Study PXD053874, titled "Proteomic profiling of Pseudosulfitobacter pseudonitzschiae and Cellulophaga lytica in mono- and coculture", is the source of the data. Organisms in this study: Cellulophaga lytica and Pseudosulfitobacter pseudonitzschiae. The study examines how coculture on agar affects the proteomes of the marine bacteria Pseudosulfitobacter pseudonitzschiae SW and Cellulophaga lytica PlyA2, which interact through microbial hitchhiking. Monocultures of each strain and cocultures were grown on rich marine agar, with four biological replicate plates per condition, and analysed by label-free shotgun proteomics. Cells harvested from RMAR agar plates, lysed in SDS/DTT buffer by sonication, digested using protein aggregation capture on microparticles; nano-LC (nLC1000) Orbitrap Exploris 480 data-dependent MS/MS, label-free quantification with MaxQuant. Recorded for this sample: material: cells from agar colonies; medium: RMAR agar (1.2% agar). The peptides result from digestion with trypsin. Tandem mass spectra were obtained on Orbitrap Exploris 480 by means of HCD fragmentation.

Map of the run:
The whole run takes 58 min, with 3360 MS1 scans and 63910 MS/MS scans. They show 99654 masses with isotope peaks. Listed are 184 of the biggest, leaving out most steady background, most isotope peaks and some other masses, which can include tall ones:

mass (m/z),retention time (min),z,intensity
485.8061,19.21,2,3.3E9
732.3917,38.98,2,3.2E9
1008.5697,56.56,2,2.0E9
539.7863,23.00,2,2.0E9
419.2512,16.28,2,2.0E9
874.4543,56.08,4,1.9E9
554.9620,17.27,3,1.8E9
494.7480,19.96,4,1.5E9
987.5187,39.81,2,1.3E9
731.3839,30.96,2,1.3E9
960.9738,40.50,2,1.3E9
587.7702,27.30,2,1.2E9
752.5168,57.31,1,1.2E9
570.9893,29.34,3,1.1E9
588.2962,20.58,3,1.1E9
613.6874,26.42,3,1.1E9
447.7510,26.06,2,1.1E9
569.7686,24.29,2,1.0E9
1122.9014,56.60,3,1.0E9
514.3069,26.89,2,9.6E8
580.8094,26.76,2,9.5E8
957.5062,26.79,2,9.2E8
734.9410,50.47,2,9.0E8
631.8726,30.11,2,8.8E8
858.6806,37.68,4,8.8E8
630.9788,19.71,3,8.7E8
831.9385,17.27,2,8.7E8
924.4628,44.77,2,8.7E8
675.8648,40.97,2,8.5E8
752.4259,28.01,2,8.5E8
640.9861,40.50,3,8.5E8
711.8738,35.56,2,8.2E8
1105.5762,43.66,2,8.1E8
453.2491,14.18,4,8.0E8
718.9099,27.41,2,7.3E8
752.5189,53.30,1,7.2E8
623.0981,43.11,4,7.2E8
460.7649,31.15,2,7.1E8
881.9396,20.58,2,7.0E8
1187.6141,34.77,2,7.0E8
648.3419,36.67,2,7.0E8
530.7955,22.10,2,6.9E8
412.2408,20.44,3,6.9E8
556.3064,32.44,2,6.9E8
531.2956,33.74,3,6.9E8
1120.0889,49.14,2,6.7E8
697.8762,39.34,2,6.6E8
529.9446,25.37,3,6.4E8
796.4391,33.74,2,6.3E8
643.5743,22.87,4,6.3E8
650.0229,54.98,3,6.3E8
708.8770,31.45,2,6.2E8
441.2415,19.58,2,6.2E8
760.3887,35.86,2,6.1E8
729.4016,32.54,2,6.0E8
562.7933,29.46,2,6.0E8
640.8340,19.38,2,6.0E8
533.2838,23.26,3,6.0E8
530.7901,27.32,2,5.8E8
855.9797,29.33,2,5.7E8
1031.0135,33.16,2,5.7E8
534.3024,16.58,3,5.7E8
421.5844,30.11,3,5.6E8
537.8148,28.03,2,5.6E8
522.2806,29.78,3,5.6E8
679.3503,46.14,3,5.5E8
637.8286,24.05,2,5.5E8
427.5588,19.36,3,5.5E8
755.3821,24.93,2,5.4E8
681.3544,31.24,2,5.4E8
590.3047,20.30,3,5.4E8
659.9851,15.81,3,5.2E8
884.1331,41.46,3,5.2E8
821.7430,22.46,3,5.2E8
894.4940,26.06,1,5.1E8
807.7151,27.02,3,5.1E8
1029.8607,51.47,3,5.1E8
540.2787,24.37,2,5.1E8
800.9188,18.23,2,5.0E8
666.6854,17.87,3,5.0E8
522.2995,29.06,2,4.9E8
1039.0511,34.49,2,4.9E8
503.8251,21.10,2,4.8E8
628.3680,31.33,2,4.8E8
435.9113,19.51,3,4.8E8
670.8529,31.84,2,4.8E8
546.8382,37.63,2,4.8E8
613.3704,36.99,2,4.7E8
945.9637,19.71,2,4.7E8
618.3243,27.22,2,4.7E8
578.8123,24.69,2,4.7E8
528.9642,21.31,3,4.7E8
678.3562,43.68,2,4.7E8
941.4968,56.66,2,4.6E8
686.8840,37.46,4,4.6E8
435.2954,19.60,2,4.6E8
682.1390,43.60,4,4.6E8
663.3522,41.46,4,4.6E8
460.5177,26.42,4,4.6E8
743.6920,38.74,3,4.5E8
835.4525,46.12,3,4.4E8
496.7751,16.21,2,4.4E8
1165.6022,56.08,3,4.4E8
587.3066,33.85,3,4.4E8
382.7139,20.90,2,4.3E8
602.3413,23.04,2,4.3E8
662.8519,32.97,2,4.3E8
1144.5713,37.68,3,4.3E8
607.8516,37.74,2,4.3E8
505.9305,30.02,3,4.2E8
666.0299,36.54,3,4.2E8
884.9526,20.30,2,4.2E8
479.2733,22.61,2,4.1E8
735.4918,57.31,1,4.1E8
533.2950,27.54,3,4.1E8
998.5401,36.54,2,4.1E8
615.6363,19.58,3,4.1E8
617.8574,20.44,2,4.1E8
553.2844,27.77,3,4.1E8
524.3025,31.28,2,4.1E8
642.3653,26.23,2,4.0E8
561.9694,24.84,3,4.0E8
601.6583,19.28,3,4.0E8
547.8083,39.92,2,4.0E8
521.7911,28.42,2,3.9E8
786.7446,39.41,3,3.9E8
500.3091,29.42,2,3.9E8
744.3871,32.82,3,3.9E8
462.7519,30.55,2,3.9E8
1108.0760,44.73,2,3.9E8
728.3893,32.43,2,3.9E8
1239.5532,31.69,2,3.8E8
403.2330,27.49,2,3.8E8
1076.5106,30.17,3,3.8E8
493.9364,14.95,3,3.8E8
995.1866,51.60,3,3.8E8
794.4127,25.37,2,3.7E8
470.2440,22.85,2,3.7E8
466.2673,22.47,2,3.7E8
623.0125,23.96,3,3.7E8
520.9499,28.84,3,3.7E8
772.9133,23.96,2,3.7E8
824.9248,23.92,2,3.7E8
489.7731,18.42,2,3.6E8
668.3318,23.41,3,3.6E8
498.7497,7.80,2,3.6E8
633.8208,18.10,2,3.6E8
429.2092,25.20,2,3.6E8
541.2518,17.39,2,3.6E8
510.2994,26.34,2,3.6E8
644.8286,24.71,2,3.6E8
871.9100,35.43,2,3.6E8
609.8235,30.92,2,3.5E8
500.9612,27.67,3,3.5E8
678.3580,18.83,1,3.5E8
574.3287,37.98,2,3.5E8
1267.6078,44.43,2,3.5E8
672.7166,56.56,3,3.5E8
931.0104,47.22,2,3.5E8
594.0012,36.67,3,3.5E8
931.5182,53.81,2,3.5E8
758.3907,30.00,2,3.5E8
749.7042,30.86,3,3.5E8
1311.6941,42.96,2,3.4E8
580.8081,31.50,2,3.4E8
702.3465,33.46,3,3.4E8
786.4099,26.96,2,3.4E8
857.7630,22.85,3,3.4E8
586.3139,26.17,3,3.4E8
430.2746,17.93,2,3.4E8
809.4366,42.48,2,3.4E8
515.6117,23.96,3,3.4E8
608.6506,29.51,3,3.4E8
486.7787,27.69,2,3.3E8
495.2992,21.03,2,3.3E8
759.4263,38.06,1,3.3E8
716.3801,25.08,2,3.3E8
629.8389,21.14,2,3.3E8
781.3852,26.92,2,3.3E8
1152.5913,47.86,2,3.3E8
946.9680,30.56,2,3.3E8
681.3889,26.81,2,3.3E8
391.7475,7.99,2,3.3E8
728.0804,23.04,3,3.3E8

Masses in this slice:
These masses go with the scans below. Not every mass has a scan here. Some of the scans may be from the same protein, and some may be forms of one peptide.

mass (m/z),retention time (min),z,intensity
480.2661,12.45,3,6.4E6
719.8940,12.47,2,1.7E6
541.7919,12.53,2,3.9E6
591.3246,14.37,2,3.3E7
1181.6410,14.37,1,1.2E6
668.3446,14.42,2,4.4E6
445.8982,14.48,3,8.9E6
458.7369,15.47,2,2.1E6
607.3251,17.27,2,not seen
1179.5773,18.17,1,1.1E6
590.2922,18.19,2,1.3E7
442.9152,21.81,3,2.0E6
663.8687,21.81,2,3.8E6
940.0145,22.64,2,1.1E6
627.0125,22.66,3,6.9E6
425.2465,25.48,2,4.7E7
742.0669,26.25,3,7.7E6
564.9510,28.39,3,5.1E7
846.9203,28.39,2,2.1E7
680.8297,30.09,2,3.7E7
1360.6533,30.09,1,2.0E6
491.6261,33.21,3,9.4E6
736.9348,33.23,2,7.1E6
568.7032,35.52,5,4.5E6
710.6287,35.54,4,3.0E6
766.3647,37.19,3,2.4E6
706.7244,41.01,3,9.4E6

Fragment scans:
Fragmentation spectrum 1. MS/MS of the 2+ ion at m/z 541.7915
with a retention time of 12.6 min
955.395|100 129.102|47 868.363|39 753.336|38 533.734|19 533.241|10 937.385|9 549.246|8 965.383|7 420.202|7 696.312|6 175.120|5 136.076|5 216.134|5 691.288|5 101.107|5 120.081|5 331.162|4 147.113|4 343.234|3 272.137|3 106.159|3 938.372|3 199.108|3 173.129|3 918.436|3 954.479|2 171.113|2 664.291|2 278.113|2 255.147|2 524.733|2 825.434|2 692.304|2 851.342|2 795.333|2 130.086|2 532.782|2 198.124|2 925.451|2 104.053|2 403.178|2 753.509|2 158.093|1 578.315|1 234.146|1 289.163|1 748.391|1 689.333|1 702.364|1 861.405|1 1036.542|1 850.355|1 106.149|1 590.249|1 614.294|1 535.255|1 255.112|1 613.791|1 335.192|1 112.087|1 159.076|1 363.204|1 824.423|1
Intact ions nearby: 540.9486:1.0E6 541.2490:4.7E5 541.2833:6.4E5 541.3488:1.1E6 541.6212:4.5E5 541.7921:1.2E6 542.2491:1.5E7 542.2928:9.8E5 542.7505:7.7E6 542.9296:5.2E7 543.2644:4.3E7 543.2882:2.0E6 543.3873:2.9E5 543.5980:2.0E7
Candidate: KEDYVITSK [likely, 70%]; else something unlisted [unlikely, 30%]
From: Tyrosine--tRNA ligase (tyrS, F0RE61), if the peptide is right
Labelled peaks: 147.11 -> y1, 234.15 -> y2, 335.19 -> y3, 825.43 -> y7, 954.48 -> y8, 748.39 -> b6, 129.10 -> y1-H2O, 130.09 -> y1-NH3, 216.13 -> y2-H2O, 101.11 -> a1, 532.78 -> p-H2O 2+, 136.08 -> immonium Y

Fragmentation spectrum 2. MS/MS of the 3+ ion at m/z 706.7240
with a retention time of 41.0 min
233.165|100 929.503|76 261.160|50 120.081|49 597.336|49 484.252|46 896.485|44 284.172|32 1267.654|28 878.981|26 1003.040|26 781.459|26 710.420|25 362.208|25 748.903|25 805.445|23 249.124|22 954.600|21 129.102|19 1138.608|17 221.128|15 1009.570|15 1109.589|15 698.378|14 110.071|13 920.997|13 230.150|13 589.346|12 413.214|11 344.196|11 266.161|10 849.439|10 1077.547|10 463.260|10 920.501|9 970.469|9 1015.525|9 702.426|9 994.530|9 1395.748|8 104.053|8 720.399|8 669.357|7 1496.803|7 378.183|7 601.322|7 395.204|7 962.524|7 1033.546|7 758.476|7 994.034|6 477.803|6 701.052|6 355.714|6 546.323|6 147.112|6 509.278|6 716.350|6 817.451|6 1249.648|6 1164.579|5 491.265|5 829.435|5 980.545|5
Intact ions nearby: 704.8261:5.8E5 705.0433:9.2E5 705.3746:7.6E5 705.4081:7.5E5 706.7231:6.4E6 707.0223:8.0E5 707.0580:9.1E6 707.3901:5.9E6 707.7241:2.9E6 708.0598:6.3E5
Candidate: IFTFLTKEEIDALIAEHK [confident, 99%]
From: Tyrosine--tRNA ligase (tyrS, F0RE61)
Labelled peaks: 147.11 -> y1, 284.17 -> y2, 413.21 -> y3, 484.25 -> y4, 597.34 -> y5, 710.42 -> y6, 355.71 -> y6 2+, 781.46 -> y7, 896.49 -> y8, 1009.57 -> y9, 1138.61 -> y10, 1267.65 -> y11, 1395.75 -> y12, 698.38 -> y12 2+, 1496.80 -> y13, 748.90 -> y13 2+, 805.45 -> y14 2+, 878.98 -> y15 2+, 929.50 -> y16 2+, 1003.04 -> y17 2+, 261.16 -> b2, 362.21 -> b3, 509.28 -> b4, 980.55 -> b8, 1109.59 -> b9, 669.36 -> b11 2+, 129.10 -> y1-H2O, 266.16 -> y2-H2O, 395.20 -> y3-H2O, 1249.65 -> y11-H2O, 920.50 -> y16-H2O 2+, 921.00 -> y16-NH3 2+, 994.03 -> y17-H2O 2+, 994.53 -> y17-NH3 2+, 344.20 -> b3-H2O, 491.27 -> b4-H2O, 233.17 -> a2, 701.05 -> p-NH3 3+, 221.13 -> int(FT-CO), 230.15 -> int(TK), 249.12 -> int(FT), 110.07 -> immonium H, 120.08 -> immonium F

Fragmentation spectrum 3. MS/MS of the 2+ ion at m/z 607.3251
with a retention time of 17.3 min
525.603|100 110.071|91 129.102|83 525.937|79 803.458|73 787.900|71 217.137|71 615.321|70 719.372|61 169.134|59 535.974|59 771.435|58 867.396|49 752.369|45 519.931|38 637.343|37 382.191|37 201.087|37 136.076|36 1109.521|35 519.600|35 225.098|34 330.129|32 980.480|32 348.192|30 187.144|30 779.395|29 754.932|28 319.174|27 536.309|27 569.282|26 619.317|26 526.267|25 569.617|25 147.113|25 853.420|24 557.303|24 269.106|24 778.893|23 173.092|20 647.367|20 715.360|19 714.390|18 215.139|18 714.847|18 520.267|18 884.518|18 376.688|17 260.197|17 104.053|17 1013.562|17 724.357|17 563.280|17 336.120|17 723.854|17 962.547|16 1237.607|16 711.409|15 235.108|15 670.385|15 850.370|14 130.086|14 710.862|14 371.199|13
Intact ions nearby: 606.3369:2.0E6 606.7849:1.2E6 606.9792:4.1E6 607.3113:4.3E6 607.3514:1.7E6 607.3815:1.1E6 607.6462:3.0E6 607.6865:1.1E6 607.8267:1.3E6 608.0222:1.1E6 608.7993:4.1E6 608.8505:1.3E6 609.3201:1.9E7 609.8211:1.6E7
Candidate: AEEITISVHSK [probable, 95%]
From: Tyrosine--tRNA ligase (tyrS, F0RE61)
Labelled peaks: 147.11 -> y1, 371.20 -> y3, 557.30 -> y5, 670.39 -> y6, 771.44 -> y7, 884.52 -> y8, 1013.56 -> y9, 201.09 -> b2, 330.13 -> b3, 129.10 -> y1-H2O, 130.09 -> y1-NH3, 173.09 -> a2, 110.07 -> immonium H

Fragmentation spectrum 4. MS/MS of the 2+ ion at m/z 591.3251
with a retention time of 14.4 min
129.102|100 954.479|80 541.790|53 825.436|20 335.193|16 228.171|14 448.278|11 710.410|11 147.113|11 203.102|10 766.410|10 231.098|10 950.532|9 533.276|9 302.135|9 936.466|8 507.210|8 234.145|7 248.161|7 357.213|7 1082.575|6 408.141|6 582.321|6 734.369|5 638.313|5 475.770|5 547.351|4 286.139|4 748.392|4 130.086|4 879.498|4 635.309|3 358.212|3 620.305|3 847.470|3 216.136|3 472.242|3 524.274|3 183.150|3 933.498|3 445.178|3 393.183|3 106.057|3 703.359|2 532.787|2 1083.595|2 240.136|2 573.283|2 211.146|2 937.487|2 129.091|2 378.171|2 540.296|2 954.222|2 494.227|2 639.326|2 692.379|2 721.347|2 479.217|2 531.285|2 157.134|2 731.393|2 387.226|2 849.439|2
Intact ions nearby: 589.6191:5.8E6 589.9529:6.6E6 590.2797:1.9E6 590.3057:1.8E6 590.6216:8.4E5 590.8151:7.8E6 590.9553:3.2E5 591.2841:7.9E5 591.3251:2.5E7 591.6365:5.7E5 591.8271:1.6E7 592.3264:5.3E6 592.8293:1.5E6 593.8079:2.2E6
Candidate: VKEDYVITSK [confident, 99%]
From: Tyrosine--tRNA ligase (tyrS, F0RE61)
Labelled peaks: 147.11 -> y1, 234.15 -> y2, 335.19 -> y3, 448.28 -> y4, 547.35 -> y5, 710.41 -> y6, 825.44 -> y7, 954.48 -> y8, 1082.58 -> y9, 541.79 -> y9 2+, 228.17 -> b2, 357.21 -> b3, 472.24 -> b4, 635.31 -> b5, 734.37 -> b6, 129.10 -> y1-H2O, 130.09 -> y1-NH3, 216.14 -> y2-H2O, 936.47 -> y8-H2O, 532.79 -> y9-H2O 2+, 533.28 -> y9-NH3 2+, 211.15 -> b2-NH3, 582.32 -> p-H2O 2+, 408.14 -> int(EDY), 507.21 -> int(EDYV)

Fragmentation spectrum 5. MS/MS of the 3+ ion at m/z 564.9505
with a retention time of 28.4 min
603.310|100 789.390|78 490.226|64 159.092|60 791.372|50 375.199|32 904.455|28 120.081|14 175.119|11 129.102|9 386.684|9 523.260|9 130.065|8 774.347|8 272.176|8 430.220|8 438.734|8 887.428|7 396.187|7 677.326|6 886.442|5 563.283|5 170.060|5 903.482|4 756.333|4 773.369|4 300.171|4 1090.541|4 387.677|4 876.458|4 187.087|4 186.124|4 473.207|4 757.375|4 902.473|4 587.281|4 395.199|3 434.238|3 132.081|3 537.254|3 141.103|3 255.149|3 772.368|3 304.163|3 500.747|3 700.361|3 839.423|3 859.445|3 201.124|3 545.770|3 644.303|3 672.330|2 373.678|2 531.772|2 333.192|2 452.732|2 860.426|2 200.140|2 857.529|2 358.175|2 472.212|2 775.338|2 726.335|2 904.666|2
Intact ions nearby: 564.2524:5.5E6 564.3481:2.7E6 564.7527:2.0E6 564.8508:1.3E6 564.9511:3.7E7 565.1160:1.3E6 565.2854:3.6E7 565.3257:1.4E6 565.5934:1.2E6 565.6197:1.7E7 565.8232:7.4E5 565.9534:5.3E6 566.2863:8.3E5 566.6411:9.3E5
Candidate: FGKTEGGNIWLDAER [confident, 99%]
From: Tyrosine--tRNA ligase (tyrS, F0RE61)
Labelled peaks: 175.12 -> y1, 304.16 -> y2, 375.20 -> y3, 490.23 -> y4, 603.31 -> y5, 789.39 -> y6, 395.20 -> y6 2+, 902.47 -> y7, 333.19 -> b3, 434.24 -> b4, 563.28 -> b5, 677.33 -> b7, 791.37 -> b8, 396.19 -> b8 2+, 904.46 -> b9, 452.73 -> b9 2+, 1090.54 -> b10, 545.77 -> b10 2+, 358.18 -> y3-NH3, 472.21 -> y4-H2O, 772.37 -> y6-NH3, 386.68 -> y6-NH3 2+, 187.09 -> b2-H2O, 774.35 -> b8-NH3, 387.68 -> b8-NH3 2+, 886.44 -> b9-H2O, 887.43 -> b9-NH3, 537.25 -> b10-NH3 2+, 876.46 -> a9, 186.12 -> int(GK), 272.18 -> int(IW-CO), 300.17 -> int(IW), 120.08 -> immonium F, 159.09 -> immonium W

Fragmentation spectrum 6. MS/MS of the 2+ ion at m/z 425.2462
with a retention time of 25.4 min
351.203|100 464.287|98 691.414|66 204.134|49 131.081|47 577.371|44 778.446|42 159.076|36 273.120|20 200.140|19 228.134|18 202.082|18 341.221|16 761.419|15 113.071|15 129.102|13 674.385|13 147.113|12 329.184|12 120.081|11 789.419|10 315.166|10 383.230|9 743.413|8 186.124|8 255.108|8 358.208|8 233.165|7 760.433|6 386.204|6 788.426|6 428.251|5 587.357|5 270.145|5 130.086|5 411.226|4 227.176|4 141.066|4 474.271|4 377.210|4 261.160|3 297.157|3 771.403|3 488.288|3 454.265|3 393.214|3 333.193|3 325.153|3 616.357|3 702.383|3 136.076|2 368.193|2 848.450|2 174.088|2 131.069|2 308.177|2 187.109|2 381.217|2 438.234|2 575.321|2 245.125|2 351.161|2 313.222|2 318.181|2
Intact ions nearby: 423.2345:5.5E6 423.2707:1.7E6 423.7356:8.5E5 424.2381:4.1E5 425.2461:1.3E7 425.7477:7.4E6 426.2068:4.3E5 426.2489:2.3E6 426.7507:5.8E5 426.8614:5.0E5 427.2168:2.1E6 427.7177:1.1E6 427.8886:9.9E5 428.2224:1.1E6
Candidate: ASNILFGK [confident, 99%]
From: Tyrosine--tRNA ligase (tyrS, F0RE61)
Labelled peaks: 147.11 -> y1, 204.13 -> y2, 351.20 -> y3, 464.29 -> y4, 577.37 -> y5, 691.41 -> y6, 778.45 -> y7, 159.08 -> b2, 273.12 -> b3, 386.20 -> b4, 129.10 -> y1-H2O, 130.09 -> y1-NH3, 186.12 -> y2-H2O, 187.11 -> y2-NH3, 333.19 -> y3-H2O, 674.39 -> y6-NH3, 760.43 -> y7-H2O, 761.42 -> y7-NH3, 381.22 -> y7-NH3 2+, 141.07 -> b2-H2O, 255.11 -> b3-H2O, 368.19 -> b4-H2O, 131.08 -> a2, 245.13 -> a3, 358.21 -> a4, 174.09 -> int(SN-CO), 200.14 -> int(NI-CO), 202.08 -> int(SN), 227.18 -> int(IL), 228.13 -> int(NI), 233.17 -> int(LF-CO), 261.16 -> int(LF), 297.16 -> int(SNI-H2O), 315.17 -> int(SNI), 318.18 -> int(LFG), 341.22 -> int(NIL), 428.25 -> int(SNIL), 488.29 -> int(NILF), 120.08 -> immonium F

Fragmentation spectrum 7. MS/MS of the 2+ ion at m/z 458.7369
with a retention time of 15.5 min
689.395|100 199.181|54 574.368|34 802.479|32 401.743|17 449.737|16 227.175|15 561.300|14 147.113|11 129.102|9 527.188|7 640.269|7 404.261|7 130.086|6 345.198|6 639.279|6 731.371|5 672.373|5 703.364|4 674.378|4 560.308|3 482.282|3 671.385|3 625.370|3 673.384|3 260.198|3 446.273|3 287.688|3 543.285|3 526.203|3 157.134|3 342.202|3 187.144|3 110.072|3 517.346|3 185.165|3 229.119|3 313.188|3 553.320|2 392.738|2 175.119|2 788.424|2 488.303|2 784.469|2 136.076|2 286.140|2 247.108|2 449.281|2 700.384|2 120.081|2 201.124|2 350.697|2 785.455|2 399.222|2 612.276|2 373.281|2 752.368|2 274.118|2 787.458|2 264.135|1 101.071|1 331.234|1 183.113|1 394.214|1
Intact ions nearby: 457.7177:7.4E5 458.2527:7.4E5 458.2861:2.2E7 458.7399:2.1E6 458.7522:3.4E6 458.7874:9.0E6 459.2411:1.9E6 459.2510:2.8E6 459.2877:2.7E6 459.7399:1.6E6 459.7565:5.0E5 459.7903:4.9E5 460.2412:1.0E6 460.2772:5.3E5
Candidate: QDLDNAIK [probable, 85%]; else something unlisted [unlikely, 15%]
From: Tyrosine--tRNA ligase (tyrS, F0RE61)
Labelled peaks: 147.11 -> y1, 260.20 -> y2, 331.23 -> y3, 560.31 -> y5, 673.38 -> y6, 788.42 -> y7, 129.10 -> y1-H2O, 130.09 -> y1-NH3, 543.29 -> y5-NH3, 639.28 -> b6-H2O, 640.27 -> b6-NH3, 752.37 -> b7-H2O, 101.07 -> a1, 449.74 -> p-H2O 2+

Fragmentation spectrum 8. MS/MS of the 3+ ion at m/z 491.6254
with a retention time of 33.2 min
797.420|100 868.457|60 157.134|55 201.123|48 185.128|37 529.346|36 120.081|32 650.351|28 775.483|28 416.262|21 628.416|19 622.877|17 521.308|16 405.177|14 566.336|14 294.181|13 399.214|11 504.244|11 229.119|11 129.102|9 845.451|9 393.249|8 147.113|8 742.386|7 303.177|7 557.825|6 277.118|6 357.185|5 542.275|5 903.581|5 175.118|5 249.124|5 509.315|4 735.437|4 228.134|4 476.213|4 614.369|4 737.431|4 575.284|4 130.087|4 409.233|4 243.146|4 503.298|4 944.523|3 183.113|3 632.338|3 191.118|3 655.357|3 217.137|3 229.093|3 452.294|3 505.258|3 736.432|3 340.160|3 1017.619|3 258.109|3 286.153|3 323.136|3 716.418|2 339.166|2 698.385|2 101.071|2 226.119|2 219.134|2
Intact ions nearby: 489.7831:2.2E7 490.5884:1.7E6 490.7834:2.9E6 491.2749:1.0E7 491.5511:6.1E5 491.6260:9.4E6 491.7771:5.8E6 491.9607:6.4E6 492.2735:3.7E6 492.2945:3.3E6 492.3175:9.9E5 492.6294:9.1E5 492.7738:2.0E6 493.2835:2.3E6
Candidate: DLINNKFVLLQR [confident, 99%]
From: Tyrosine--tRNA ligase (tyrS, F0RE61)
Labelled peaks: 175.12 -> y1, 303.18 -> y2, 416.26 -> y3, 529.35 -> y4, 628.42 -> y5, 775.48 -> y6, 903.58 -> y7, 452.29 -> y7 2+, 1017.62 -> y8, 509.32 -> y8 2+, 566.34 -> y9 2+, 622.88 -> y10 2+, 229.12 -> b2, 698.39 -> b6, 845.45 -> b7, 944.52 -> b8, 286.15 -> y2-NH3, 557.83 -> y9-NH3 2+, 614.37 -> y10-NH3 2+, 201.12 -> a2, 101.07 -> immonium Q, 120.08 -> immonium F

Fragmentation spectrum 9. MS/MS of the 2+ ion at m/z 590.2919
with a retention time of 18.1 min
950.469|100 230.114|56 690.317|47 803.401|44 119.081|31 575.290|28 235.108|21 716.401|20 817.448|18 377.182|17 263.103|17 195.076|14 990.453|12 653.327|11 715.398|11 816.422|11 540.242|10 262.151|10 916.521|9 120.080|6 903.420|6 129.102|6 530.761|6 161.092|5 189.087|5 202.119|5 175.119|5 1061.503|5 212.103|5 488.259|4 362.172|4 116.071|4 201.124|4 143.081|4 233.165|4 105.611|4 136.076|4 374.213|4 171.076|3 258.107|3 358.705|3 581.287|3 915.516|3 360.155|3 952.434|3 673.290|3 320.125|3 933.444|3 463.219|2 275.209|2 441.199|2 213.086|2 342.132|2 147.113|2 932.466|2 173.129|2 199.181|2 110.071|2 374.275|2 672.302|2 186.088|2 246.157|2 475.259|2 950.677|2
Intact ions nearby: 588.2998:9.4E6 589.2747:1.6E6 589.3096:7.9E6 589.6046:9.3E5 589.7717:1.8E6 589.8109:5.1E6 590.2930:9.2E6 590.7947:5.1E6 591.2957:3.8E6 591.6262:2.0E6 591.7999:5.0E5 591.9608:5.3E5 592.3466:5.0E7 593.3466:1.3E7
Candidate: TQFLDSNGAAR [confident, 99%]
From: Tyrosine--tRNA ligase (tyrS, F0RE61)
Labelled peaks: 175.12 -> y1, 246.16 -> y2, 374.21 -> y4, 488.26 -> y5, 575.29 -> y6, 690.32 -> y7, 803.40 -> y8, 950.47 -> y9, 230.11 -> b2, 377.18 -> b3, 672.30 -> y7-H2O, 673.29 -> y7-NH3, 932.47 -> y9-H2O, 933.44 -> y9-NH3, 1061.50 -> y10-NH3, 530.76 -> y10-H2O 2+, 212.10 -> b2-H2O, 213.09 -> b2-NH3, 360.16 -> b3-NH3, 202.12 -> a2, 581.29 -> p-H2O 2+, 143.08 -> int(AA), 120.08 -> immonium F
Apparently also in the isolation window: DFVTPEDVKK (2+, m/z 589.31): 147.11 -> y1, 263.10 -> b2, 275.21 -> y2, 362.17 -> b3, 374.28 -> y3, 463.22 -> b4, 715.40 -> y6, 915.52 -> y8

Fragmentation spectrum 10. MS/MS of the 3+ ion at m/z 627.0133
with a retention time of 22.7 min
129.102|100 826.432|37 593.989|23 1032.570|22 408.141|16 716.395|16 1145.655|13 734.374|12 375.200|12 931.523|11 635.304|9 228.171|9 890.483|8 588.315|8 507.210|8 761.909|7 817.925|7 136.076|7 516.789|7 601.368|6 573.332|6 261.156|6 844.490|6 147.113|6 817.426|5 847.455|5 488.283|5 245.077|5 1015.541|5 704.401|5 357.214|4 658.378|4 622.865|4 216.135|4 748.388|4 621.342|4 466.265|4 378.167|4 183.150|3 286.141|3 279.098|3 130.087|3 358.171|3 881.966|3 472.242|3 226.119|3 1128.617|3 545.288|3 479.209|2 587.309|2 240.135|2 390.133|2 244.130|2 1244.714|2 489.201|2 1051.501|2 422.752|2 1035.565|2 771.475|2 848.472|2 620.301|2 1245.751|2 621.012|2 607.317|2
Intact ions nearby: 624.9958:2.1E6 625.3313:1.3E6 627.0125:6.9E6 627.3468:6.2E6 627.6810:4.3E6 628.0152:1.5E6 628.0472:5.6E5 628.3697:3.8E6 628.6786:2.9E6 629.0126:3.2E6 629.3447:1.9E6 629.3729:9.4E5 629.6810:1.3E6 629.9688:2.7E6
Relative to scan 4, this peptide measures about 697.38 Da heavier. The peaks in common include that scan's b2, b3, b4, b5, b6 and y1. Moved by the same mass, divided by the ion's charge: scan 4's y2 to 931.52 (y8 here), y3 to 1032.57 (y9 here), y4 to 1145.66 (y10 here), y5 to 1244.71 (y11 here), y9 2+ to 890.48 (y15 2+ here).
Candidate: VKEDYVITSKDLINNK [confident, 99%]
From: Tyrosine--tRNA ligase (tyrS, F0RE61)
Labelled peaks: 147.11 -> y1, 261.16 -> y2, 375.20 -> y3, 488.28 -> y4, 601.37 -> y5, 716.40 -> y6, 844.49 -> y7, 422.75 -> y7 2+, 931.52 -> y8, 466.27 -> y8 2+, 1032.57 -> y9, 516.79 -> y9 2+, 1145.66 -> y10, 573.33 -> y10 2+, 1244.71 -> y11, 622.87 -> y11 2+, 704.40 -> y12 2+, 761.91 -> y13 2+, 826.43 -> y14 2+, 890.48 -> y15 2+, 593.99 -> y15 3+, 228.17 -> b2, 357.21 -> b3, 472.24 -> b4, 635.30 -> b5, 734.37 -> b6, 847.46 -> b7, 129.10 -> y1-H2O, 130.09 -> y1-NH3, 244.13 -> y2-NH3, 358.17 -> y3-NH3, 1015.54 -> y9-NH3, 817.43 -> y14-H2O 2+, 817.93 -> y14-NH3 2+, 881.97 -> y15-NH3 2+, 621.01 -> p-H2O 3+, 621.34 -> p-NH3 3+, 216.14 -> int(SK), 245.08 -> int(ED), 279.10 -> int(DY), 378.17 -> int(DYV), 390.13 -> int(EDY-H2O), 408.14 -> int(EDY), 507.21 -> int(EDYV), 136.08 -> immonium Y

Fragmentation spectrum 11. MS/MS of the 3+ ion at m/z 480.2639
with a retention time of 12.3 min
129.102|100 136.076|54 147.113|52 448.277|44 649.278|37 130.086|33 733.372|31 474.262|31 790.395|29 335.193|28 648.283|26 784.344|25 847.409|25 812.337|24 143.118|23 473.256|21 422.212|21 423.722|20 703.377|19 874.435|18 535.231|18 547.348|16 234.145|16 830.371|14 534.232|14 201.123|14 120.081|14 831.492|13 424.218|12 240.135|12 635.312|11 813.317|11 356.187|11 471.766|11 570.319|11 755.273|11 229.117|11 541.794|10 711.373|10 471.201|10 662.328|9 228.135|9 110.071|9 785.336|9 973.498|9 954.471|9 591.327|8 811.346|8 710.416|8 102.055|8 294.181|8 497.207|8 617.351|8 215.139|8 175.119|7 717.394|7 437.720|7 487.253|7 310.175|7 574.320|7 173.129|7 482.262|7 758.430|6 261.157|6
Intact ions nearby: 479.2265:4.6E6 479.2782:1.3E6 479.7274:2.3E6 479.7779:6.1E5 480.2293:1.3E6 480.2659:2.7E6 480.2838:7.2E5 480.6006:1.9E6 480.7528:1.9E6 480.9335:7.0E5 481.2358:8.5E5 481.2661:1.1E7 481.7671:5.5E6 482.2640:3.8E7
Compared with scan 4, the neutral mass is about 257.13 Da heavier. The peaks in common include scan 4's y1, y2, y3, y4, y5, y6, y8 and y9 2+.
Candidate: EKVKEDYVITSK [confident, 99%]
From: Tyrosine--tRNA ligase (tyrS, F0RE61)
Labelled peaks: 147.11 -> y1, 234.15 -> y2, 335.19 -> y3, 448.28 -> y4, 547.35 -> y5, 710.42 -> y6, 954.47 -> y8, 541.79 -> y9 2+, 591.33 -> y10 2+, 129.10 -> y1-H2O, 130.09 -> y1-NH3, 240.14 -> b2-H2O, 711.37 -> b6-H2O, 356.19 -> b6-H2O 2+, 874.44 -> b7-H2O, 437.72 -> b7-H2O 2+, 973.50 -> b8-H2O, 487.25 -> b8-H2O 2+, 102.06 -> a1, 474.26 -> p-H2O 3+, 136.08 -> immonium Y

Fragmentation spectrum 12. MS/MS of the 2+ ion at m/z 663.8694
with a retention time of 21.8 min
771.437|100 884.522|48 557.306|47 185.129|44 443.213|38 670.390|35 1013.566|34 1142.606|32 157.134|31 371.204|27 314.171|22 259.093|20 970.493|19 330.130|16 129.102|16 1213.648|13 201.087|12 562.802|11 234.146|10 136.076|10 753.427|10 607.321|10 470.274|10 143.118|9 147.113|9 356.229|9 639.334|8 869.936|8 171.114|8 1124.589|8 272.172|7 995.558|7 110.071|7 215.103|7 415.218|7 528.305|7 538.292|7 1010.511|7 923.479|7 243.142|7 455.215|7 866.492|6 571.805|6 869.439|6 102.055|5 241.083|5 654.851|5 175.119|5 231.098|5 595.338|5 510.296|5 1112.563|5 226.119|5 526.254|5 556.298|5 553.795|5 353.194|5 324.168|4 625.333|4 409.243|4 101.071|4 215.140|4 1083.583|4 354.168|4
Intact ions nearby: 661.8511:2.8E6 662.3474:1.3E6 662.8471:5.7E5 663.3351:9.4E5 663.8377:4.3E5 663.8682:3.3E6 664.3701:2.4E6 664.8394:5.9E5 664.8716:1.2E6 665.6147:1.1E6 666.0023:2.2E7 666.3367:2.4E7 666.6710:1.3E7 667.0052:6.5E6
Relative to scan 3, this peptide measures about 113.09 Da heavier. Recurring here: scan 3's y1, y3, y5, y6, y7, y8 and y9. Shifted by that mass: that scan's b2 to 314.17 (b3 here), b3 to 443.21 (b4 here).
Candidate: LAEEITISVHSK [confident, 99%]
From: Tyrosine--tRNA ligase (tyrS, F0RE61)
Labelled peaks: 147.11 -> y1, 234.15 -> y2, 371.20 -> y3, 470.27 -> y4, 557.31 -> y5, 670.39 -> y6, 771.44 -> y7, 884.52 -> y8, 1013.57 -> y9, 1142.61 -> y10, 571.81 -> y10 2+, 1213.65 -> y11, 607.32 -> y11 2+, 185.13 -> b2, 314.17 -> b3, 443.21 -> b4, 556.30 -> b5, 129.10 -> y1-H2O, 353.19 -> y3-H2O, 753.43 -> y7-H2O, 995.56 -> y9-H2O, 1124.59 -> y10-H2O, 562.80 -> y10-H2O 2+, 538.29 -> b5-H2O, 639.33 -> b6-H2O, 157.13 -> a2, 415.22 -> a4, 528.31 -> a5, 201.09 -> int(AE), 215.14 -> int(IT), 231.10 -> int(EE-CO), 241.08 -> int(EE-H2O), 259.09 -> int(EE), 324.17 -> int(SVH), 330.13 -> int(AEE), 102.06 -> immonium E, 110.07 -> immonium H

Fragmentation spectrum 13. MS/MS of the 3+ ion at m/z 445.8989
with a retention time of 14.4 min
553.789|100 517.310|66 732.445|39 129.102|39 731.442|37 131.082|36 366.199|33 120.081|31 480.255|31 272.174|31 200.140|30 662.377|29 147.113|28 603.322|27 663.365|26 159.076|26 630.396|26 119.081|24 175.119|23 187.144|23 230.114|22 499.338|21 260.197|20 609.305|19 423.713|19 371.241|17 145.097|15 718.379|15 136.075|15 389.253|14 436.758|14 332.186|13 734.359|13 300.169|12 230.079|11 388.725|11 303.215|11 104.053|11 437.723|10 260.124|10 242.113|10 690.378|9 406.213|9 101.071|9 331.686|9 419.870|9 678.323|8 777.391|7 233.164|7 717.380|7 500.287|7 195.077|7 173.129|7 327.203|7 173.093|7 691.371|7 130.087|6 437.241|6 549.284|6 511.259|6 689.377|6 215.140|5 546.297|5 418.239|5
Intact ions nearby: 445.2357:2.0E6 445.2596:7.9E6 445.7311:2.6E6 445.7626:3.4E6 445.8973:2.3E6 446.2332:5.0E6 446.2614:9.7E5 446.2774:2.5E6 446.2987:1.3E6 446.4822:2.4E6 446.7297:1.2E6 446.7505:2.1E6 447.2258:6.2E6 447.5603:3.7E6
Candidate: TQFLDSNGAARR [probable, 90%]
From: Tyrosine--tRNA ligase (tyrS, F0RE61)
Labelled peaks: 175.12 -> y1, 366.20 -> y7 2+, 423.71 -> y8 2+, 480.26 -> y9 2+, 553.79 -> y10 2+, 230.11 -> b2, 609.31 -> y11-NH3 2+, 101.07 -> immonium Q, 120.08 -> immonium F
Apparently also in the isolation window: SATIQTIR (2+, m/z 445.26): 159.08 -> b2, 260.12 -> b3, 389.25 -> y3, 517.31 -> y4, 630.40 -> y5, 731.44 -> y6

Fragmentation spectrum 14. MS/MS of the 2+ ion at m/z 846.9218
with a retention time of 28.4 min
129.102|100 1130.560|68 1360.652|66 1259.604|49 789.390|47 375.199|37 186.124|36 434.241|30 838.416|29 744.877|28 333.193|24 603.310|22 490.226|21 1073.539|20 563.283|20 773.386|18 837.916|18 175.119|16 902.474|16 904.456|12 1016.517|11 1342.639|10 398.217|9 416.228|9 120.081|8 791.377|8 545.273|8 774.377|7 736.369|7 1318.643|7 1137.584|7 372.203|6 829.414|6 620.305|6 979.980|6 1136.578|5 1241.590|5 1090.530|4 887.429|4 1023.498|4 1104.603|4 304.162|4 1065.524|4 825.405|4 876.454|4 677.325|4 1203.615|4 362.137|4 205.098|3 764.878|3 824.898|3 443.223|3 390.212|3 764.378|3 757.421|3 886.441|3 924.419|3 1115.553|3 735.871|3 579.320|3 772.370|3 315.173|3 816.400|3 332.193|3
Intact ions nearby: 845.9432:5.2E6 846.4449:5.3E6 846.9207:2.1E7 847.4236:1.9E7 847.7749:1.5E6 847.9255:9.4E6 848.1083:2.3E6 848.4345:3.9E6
The same neutral mass as scan 5, in a different charge state and at about the same time. Recurring here: that scan's b10, y1, y2, y3, y4, y5, y6 and y7.
Candidate: FGKTEGGNIWLDAER [confident, 99%]
From: Tyrosine--tRNA ligase (tyrS, F0RE61)
Labelled peaks: 175.12 -> y1, 304.16 -> y2, 375.20 -> y3, 490.23 -> y4, 603.31 -> y5, 789.39 -> y6, 902.47 -> y7, 1016.52 -> y8, 1073.54 -> y9, 1130.56 -> y10, 1259.60 -> y11, 1360.65 -> y12, 744.88 -> y13 2+, 773.39 -> y14 2+, 205.10 -> b2, 333.19 -> b3, 434.24 -> b4, 563.28 -> b5, 620.31 -> b6, 677.33 -> b7, 791.38 -> b8, 904.46 -> b9, 1090.53 -> b10, 1203.62 -> b11, 1318.64 -> b12, 772.37 -> y6-NH3, 443.22 -> y7-NH3 2+, 1241.59 -> y11-H2O, 1342.64 -> y12-H2O, 735.87 -> y13-H2O 2+, 736.37 -> y13-NH3 2+, 764.38 -> y14-H2O 2+, 764.88 -> y14-NH3 2+, 416.23 -> b4-H2O, 545.27 -> b5-H2O, 886.44 -> b9-H2O, 887.43 -> b9-NH3, 876.45 -> a9, 837.92 -> p-H2O 2+, 838.42 -> p-NH3 2+, 186.12 -> int(GK), 120.08 -> immonium F

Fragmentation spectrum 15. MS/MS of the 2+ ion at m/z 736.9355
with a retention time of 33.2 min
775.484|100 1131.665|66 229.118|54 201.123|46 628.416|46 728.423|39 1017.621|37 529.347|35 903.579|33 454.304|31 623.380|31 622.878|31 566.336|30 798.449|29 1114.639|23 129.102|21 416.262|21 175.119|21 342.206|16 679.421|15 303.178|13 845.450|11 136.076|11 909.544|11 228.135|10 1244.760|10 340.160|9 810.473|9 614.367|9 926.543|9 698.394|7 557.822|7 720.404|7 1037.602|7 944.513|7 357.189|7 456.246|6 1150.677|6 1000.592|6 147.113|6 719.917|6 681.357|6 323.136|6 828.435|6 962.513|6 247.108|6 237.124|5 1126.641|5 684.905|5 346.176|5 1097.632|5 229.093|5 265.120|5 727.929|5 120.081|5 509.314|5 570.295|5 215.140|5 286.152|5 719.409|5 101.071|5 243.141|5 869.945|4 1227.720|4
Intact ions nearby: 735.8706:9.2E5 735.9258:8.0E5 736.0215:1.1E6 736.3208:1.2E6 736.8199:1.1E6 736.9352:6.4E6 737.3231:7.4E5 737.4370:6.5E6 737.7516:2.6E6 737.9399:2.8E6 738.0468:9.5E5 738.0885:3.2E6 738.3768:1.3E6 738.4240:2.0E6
The same neutral mass as scan 8, at another charge and at about the same time. The peaks in common include scan 8's y4, y5, y6, y7, y8, y8 2+, y9 2+ and y10 2+.
Candidate: DLINNKFVLLQR [confident, 99%]
From: Tyrosine--tRNA ligase (tyrS, F0RE61)
Labelled peaks: 175.12 -> y1, 303.18 -> y2, 416.26 -> y3, 529.35 -> y4, 628.42 -> y5, 775.48 -> y6, 903.58 -> y7, 1017.62 -> y8, 509.31 -> y8 2+, 1131.67 -> y9, 566.34 -> y9 2+, 1244.76 -> y10, 622.88 -> y10 2+, 679.42 -> y11 2+, 229.12 -> b2, 342.21 -> b3, 456.25 -> b4, 570.30 -> b5, 845.45 -> b7, 944.51 -> b8, 286.15 -> y2-NH3, 1000.59 -> y8-NH3, 1114.64 -> y9-NH3, 557.82 -> y9-NH3 2+, 1227.72 -> y10-NH3, 614.37 -> y10-NH3 2+, 681.36 -> b6-NH3, 201.12 -> a2, 727.93 -> p-H2O 2+, 728.42 -> p-NH3 2+, 228.14 -> int(IN), 229.09 -> int(NN), 357.19 -> int(NNK), 101.07 -> immonium Q, 120.08 -> immonium F, 623.38 -> y10 2+ M+1
Apparently also in the isolation window: YTVLDKNQVLQVDLQPPLK (3+, m/z 737.75): 147.11 -> y1, 265.12 -> b2, 454.30 -> y4, 810.47 -> y7, 909.54 -> y8, 1037.60 -> y9

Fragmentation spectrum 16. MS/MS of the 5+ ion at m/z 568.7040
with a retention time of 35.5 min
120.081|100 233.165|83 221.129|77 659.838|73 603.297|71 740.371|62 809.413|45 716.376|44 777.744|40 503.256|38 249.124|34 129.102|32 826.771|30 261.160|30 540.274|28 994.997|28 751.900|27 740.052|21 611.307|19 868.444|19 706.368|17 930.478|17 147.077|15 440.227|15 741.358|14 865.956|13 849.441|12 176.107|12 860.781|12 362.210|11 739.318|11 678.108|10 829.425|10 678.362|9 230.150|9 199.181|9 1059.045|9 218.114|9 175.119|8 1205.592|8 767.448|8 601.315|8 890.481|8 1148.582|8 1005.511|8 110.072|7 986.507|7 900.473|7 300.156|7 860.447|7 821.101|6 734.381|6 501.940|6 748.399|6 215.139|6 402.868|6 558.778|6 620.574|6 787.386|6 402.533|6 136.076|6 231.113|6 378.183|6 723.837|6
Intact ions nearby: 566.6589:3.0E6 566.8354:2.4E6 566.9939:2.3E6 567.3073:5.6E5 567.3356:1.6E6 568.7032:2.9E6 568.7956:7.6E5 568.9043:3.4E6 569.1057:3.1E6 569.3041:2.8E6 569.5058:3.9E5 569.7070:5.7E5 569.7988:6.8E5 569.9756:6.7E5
Compared with scan 2, the neutral mass is about 721.33 Da heavier. Shared peaks include scan 2's b2 and b3. Shifted by that mass, divided by the ion's charge: scan 2's y1 to 868.44 (y7 here), y2 to 1005.51 (y8 here), y4 to 1205.59 (y10 here), y6 2+ to 716.38 (y12 2+ here), y12 2+ to 1059.05 (y18 2+ here).
Candidate: IFTFLTKEEIDALIAEHKEAPHMR [confident, 99%]
From: Tyrosine--tRNA ligase (tyrS, F0RE61)
Labelled peaks: 175.12 -> y1, 540.27 -> y4, 611.31 -> y5, 868.44 -> y7, 1005.51 -> y8, 503.26 -> y8 2+, 1205.59 -> y10, 603.30 -> y10 2+, 402.53 -> y10 3+, 659.84 -> y11 2+, 440.23 -> y11 3+, 716.38 -> y12 2+, 751.90 -> y13 2+, 809.41 -> y14 2+, 865.96 -> y15 2+, 930.48 -> y16 2+, 995.00 -> y17 2+, 1059.05 -> y18 2+, 706.37 -> y18 3+, 740.05 -> y19 3+, 777.74 -> y20 3+, 826.77 -> y21 3+, 860.45 -> y22 3+, 261.16 -> b2, 362.21 -> b3, 558.78 -> y9-H2O 2+, 233.17 -> a2, 215.14 -> int(LT), 221.13 -> int(FT-CO), 230.15 -> int(TK), 231.11 -> int(FT-H2O), 249.12 -> int(FT), 300.16 -> int(IDA), 110.07 -> immonium H, 120.08 -> immonium F, 402.87 -> y10 3+ M+1, 860.78 -> y22 3+ M+1

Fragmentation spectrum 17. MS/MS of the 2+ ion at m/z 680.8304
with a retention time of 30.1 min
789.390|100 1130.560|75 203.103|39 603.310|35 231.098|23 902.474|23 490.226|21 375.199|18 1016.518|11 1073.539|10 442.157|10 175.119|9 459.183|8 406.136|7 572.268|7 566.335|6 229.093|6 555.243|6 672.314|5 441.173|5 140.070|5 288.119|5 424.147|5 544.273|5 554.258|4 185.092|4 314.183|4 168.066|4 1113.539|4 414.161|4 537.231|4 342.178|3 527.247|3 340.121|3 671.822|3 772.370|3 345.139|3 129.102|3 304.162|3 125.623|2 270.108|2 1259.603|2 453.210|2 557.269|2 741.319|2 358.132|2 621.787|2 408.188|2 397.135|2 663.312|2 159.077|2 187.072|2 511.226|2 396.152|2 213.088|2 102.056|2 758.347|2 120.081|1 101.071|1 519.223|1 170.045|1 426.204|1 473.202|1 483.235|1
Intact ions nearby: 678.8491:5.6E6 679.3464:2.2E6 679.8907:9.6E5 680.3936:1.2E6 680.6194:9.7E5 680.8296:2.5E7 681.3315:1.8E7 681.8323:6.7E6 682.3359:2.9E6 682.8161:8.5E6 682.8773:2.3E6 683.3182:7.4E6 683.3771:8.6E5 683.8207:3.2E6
Against scan 14, this peptide measures about 332.18 Da lighter. Shared peaks include scan 14's y4, y5, y6, y7, y8, y9, y10 and y11. Moved by the same mass: scan 14's b5 to 231.10 (b2 here), b6 to 288.12 (b3 here), b7 to 345.14 (b4 here), b8 to 459.18 (b5 here), b9 to 572.27 (b6 here).
Candidate: TEGGNIWLDAER [confident, 99%]
From: Tyrosine--tRNA ligase (tyrS, F0RE61)
Labelled peaks: 175.12 -> y1, 304.16 -> y2, 375.20 -> y3, 490.23 -> y4, 603.31 -> y5, 789.39 -> y6, 902.47 -> y7, 1016.52 -> y8, 1073.54 -> y9, 1130.56 -> y10, 1259.60 -> y11, 231.10 -> b2, 288.12 -> b3, 345.14 -> b4, 459.18 -> b5, 572.27 -> b6, 758.35 -> b7, 473.20 -> y4-NH3, 772.37 -> y6-NH3, 1113.54 -> y10-NH3, 557.27 -> y10-NH3 2+, 621.79 -> y11-NH3 2+, 213.09 -> b2-H2O, 270.11 -> b3-H2O, 441.17 -> b5-H2O, 442.16 -> b5-NH3, 554.26 -> b6-H2O, 555.24 -> b6-NH3, 741.32 -> b7-NH3, 203.10 -> a2, 544.27 -> a6, 671.82 -> p-H2O 2+, 672.31 -> p-NH3 2+, 159.08 -> int(EG-CO), 187.07 -> int(EG), 229.09 -> int(GGN), 342.18 -> int(GGNI), 102.06 -> immonium E

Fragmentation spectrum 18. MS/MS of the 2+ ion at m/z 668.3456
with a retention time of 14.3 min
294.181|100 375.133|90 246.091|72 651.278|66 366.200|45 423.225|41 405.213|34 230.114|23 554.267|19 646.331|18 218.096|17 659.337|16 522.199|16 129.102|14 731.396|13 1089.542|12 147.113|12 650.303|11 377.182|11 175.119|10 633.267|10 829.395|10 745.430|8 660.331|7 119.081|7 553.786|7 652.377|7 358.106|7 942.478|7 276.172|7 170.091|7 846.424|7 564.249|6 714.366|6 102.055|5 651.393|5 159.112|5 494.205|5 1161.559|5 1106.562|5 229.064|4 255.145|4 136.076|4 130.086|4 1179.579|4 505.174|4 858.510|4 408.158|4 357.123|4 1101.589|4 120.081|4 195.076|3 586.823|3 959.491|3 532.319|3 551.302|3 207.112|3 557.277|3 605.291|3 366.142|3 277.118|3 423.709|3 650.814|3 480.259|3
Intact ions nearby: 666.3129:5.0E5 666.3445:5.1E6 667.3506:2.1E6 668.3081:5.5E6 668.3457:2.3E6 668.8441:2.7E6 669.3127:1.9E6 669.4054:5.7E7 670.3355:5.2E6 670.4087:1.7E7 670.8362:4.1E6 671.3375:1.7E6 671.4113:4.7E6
The same neutral mass as scan 13, at another charge and at about the same time. Recurring here: scan 13's b2, y1, y7 2+, y8 2+, y9 2+ and y10 2+.
Candidate: TQFLDSNGAARR [probable, 90%]
From: Tyrosine--tRNA ligase (tyrS, F0RE61)
Labelled peaks: 175.12 -> y1, 731.40 -> y7, 366.20 -> y7 2+, 846.42 -> y8, 423.71 -> y8 2+, 959.49 -> y9, 480.26 -> y9 2+, 1106.56 -> y10, 553.79 -> y10 2+, 230.11 -> b2, 377.18 -> b3, 605.29 -> b5, 1161.56 -> b11, 714.37 -> y7-NH3, 829.40 -> y8-NH3, 942.48 -> y9-NH3, 1089.54 -> y10-NH3, 659.34 -> p-H2O 2+, 120.08 -> immonium F

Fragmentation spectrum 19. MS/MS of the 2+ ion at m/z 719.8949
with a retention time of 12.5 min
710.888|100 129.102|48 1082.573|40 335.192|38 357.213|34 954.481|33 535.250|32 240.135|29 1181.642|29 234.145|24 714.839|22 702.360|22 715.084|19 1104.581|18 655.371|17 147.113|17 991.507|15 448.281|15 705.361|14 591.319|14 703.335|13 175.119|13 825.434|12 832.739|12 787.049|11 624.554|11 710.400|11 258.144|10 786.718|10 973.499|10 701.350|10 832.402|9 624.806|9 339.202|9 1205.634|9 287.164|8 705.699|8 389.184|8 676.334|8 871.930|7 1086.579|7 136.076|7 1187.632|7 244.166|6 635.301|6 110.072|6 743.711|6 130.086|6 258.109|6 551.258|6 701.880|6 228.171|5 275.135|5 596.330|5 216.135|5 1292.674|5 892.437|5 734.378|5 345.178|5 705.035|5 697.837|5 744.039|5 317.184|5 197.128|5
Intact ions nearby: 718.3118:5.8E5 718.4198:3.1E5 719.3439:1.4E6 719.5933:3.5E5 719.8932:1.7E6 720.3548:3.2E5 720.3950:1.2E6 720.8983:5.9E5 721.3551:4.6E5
The same neutral mass as scan 11, in a different charge state and at about the same time. Recurring here: that scan's y1, y2, y3, y4, y6, y8 and y10 2+.
Candidate: EKVKEDYVITSK [confident, 99%]
From: Tyrosine--tRNA ligase (tyrS, F0RE61)
Labelled peaks: 147.11 -> y1, 234.15 -> y2, 335.19 -> y3, 448.28 -> y4, 710.40 -> y6, 825.43 -> y7, 954.48 -> y8, 1082.57 -> y9, 1181.64 -> y10, 591.32 -> y10 2+, 655.37 -> y11 2+, 258.14 -> b2, 357.21 -> b3, 892.44 -> b7, 991.51 -> b8, 1104.58 -> b9, 1205.63 -> b10, 1292.67 -> b11, 129.10 -> y1-H2O, 130.09 -> y1-NH3, 216.14 -> y2-H2O, 317.18 -> y3-H2O, 240.14 -> b2-H2O, 339.20 -> b3-H2O, 596.33 -> b5-H2O, 973.50 -> b8-H2O, 1086.58 -> b9-H2O, 1187.63 -> b10-H2O, 710.89 -> p-H2O 2+, 228.17 -> int(KV), 136.08 -> immonium Y

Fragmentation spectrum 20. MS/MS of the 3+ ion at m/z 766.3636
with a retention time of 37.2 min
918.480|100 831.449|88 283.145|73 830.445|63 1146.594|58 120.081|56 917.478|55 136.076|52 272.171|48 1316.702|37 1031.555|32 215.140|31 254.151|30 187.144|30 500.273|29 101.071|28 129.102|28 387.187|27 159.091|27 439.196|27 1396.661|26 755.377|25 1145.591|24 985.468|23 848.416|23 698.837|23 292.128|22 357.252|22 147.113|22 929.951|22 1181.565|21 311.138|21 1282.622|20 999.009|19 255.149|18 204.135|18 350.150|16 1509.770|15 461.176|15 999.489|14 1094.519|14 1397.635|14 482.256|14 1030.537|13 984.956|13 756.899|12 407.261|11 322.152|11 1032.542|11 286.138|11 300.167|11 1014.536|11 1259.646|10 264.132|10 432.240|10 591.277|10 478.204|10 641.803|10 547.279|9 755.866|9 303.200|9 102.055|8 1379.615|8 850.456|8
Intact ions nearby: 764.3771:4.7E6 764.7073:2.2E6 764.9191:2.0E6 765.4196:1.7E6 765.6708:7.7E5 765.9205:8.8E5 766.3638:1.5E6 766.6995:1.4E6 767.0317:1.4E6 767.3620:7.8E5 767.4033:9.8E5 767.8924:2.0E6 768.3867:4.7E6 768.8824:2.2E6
Candidate: FYQYWLNTSDEDAEKFIK [confident, 99%]
From: Tyrosine--tRNA ligase (tyrS, F0RE61)
Labelled peaks: 147.11 -> y1, 407.26 -> y3, 204.14 -> y3 2+, 850.46 -> y7, 1094.52 -> y9, 1181.57 -> y10, 591.28 -> y10 2+, 1282.62 -> y11, 641.80 -> y11 2+, 1396.66 -> y12, 698.84 -> y12 2+, 1509.77 -> y13, 755.38 -> y13 2+, 848.42 -> y14 2+, 929.95 -> y15 2+, 311.14 -> b2, 439.20 -> b3, 129.10 -> y1-H2O, 1379.62 -> y12-NH3, 984.96 -> y16-H2O 2+, 985.47 -> y16-NH3 2+, 283.15 -> a2, 478.20 -> int(QYW), 101.07 -> immonium Q, 102.06 -> immonium E, 120.08 -> immonium F, 136.08 -> immonium Y, 159.09 -> immonium W
Apparently also in the isolation window: ITGLDISPGMLEVGK (2+, m/z 765.42): 215.14 -> b2, 303.20 -> y3, 500.27 -> b5, 830.45 -> y8, 917.48 -> y9, 1145.59 -> y11

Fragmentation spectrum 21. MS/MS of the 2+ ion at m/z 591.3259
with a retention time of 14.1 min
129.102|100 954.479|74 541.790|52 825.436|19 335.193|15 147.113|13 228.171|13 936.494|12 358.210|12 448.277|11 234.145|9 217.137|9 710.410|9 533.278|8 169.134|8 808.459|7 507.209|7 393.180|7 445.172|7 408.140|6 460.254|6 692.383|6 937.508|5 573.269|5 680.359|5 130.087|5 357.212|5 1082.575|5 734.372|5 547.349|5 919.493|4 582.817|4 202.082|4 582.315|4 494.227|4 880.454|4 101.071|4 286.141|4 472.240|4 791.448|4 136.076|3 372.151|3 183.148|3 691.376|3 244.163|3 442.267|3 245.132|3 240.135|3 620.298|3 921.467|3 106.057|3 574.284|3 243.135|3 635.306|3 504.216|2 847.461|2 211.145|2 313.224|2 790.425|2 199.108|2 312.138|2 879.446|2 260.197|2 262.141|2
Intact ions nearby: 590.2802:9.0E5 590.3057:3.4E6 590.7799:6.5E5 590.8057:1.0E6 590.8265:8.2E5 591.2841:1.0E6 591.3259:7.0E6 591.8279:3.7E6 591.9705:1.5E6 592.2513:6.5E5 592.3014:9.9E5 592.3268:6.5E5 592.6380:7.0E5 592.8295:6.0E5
Same precursor as scan 4 and at about the same time. Shared peaks include that scan's y3, y4, y5, y6, y7, y8, y9 and y9 2+.
Candidate: VKEDYVITSK [confident, 99%]
From: Tyrosine--tRNA ligase (tyrS, F0RE61)
Labelled peaks: 147.11 -> y1, 234.15 -> y2, 335.19 -> y3, 448.28 -> y4, 547.35 -> y5, 710.41 -> y6, 825.44 -> y7, 954.48 -> y8, 1082.58 -> y9, 541.79 -> y9 2+, 228.17 -> b2, 357.21 -> b3, 472.24 -> b4, 635.31 -> b5, 734.37 -> b6, 847.46 -> b7, 129.10 -> y1-H2O, 130.09 -> y1-NH3, 533.28 -> y9-NH3 2+, 211.15 -> b2-NH3, 582.32 -> p-H2O 2+, 582.82 -> p-NH3 2+, 408.14 -> int(EDY), 507.21 -> int(EDYV), 136.08 -> immonium Y

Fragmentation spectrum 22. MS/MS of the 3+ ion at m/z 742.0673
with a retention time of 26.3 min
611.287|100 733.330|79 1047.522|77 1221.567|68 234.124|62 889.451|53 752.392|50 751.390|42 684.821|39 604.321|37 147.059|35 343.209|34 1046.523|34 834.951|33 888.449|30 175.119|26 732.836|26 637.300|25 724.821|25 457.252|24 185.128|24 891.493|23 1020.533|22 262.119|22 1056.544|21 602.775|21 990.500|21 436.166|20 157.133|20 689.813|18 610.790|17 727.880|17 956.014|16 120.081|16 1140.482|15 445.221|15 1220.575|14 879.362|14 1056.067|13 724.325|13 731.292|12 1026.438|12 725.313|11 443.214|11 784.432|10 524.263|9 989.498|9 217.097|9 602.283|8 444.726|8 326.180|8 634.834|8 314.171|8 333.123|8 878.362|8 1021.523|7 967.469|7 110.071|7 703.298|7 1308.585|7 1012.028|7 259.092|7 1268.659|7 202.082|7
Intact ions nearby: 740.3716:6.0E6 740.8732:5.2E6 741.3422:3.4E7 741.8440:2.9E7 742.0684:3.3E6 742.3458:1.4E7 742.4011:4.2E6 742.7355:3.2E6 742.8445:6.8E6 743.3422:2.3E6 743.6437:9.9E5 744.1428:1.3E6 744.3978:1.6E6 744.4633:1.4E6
Against scan 12, this peptide measures about 897.46 Da heavier. Recurring here: that scan's b2, b3 and b4. Moved by the same mass, divided by the ion's charge: that scan's y3 to 1268.66 (y11 here), y10 2+ to 1020.53 (y18 2+ here).
Candidate: LAEEITISVHSKQDLDNAIK [probable, 90%]
From: Tyrosine--tRNA ligase (tyrS, F0RE61)
Labelled peaks: 1268.66 -> y11, 634.83 -> y11 2+, 727.88 -> y13 2+, 784.43 -> y14 2+, 834.95 -> y15 2+, 891.49 -> y16 2+, 956.01 -> y17 2+, 1020.53 -> y18 2+, 185.13 -> b2, 314.17 -> b3, 443.21 -> b4, 1012.03 -> y18-NH3 2+, 157.13 -> a2, 110.07 -> immonium H

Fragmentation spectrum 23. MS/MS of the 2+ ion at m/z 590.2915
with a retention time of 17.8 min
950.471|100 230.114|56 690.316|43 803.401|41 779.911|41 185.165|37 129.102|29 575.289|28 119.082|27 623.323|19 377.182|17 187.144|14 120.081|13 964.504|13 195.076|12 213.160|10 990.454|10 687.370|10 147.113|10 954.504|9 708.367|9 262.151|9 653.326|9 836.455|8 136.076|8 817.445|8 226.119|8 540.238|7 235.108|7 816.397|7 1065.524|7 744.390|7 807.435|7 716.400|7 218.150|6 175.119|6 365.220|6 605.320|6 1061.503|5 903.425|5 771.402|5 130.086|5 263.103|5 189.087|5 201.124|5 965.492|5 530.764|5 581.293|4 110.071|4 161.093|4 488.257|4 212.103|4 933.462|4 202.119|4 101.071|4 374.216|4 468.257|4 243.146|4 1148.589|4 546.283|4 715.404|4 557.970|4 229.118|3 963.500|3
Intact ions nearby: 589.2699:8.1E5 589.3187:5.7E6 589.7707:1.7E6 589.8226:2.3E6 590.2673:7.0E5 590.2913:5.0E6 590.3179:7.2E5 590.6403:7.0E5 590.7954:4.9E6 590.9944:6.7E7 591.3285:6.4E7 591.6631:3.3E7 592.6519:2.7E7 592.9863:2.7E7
The same precursor as scan 9 and at about the same time. Recurring here: that scan's b3, y1, y4, y5, y6, y7, y8 and y9.
Candidate: TQFLDSNGAAR [confident, 99%]
From: Tyrosine--tRNA ligase (tyrS, F0RE61)
Labelled peaks: 175.12 -> y1, 374.22 -> y4, 488.26 -> y5, 575.29 -> y6, 690.32 -> y7, 803.40 -> y8, 950.47 -> y9, 230.11 -> b2, 377.18 -> b3, 1061.50 -> y10-NH3, 530.76 -> y10-H2O 2+, 212.10 -> b2-H2O, 202.12 -> a2, 201.12 -> int(LD-CO), 229.12 -> int(LD), 101.07 -> immonium Q, 120.08 -> immonium F
Apparently also in the isolation window: VIANKPGHFVNTQFAK (3+, m/z 590.99): 147.11 -> y1, 213.16 -> b2, 218.15 -> y2, 365.22 -> y3, 708.37 -> y6, 807.44 -> y7, 954.50 -> y8, 1148.59 -> y10

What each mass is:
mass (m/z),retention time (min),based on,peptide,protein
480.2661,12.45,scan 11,EKVKEDYVITSK,tyrS
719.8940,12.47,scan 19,EKVKEDYVITSK,tyrS
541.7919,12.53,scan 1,KEDYVITSK (uncertain),"tyrS, if the peptide is right"
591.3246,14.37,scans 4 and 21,VKEDYVITSK,tyrS
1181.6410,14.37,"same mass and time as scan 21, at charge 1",VKEDYVITSK,tyrS
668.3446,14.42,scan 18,TQFLDSNGAARR,tyrS
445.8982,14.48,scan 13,TQFLDSNGAARR,tyrS
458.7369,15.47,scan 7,QDLDNAIK,tyrS
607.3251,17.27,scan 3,AEEITISVHSK,tyrS
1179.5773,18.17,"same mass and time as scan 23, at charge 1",TQFLDSNGAAR,tyrS
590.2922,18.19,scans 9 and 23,TQFLDSNGAAR,tyrS
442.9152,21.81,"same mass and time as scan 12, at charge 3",LAEEITISVHSK,tyrS
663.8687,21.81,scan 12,LAEEITISVHSK,tyrS
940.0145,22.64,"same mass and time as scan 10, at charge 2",VKEDYVITSKDLINNK,tyrS
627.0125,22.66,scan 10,VKEDYVITSKDLINNK,tyrS
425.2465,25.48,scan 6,ASNILFGK,tyrS
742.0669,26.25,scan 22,LAEEITISVHSKQDLDNAIK,tyrS
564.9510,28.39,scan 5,FGKTEGGNIWLDAER,tyrS
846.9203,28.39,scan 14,FGKTEGGNIWLDAER,tyrS
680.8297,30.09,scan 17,TEGGNIWLDAER,tyrS
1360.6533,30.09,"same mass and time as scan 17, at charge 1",TEGGNIWLDAER,tyrS
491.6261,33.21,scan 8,DLINNKFVLLQR,tyrS
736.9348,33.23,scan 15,DLINNKFVLLQR,tyrS
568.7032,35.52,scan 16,IFTFLTKEEIDALIAEHKEAPHMR,tyrS
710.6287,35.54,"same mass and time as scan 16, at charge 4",IFTFLTKEEIDALIAEHKEAPHMR,tyrS
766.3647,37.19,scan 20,FYQYWLNTSDEDAEKFIK,tyrS
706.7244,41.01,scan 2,IFTFLTKEEIDALIAEHK,tyrS

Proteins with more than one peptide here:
- Scans 2, 3, 4, 5, 6, 7, 8, 9, 10, 11, 12, 13, 14, 15, 16, 17, 18, 19, 20, 21, 22 and 23: 16 peptides of Tyrosine--tRNA ligase (tyrS, F0RE61). These scans cover residues 235-249, 255-296, 302-329, 374-385 and 397-420 of its 431 residues. Scan 1 may belong here too.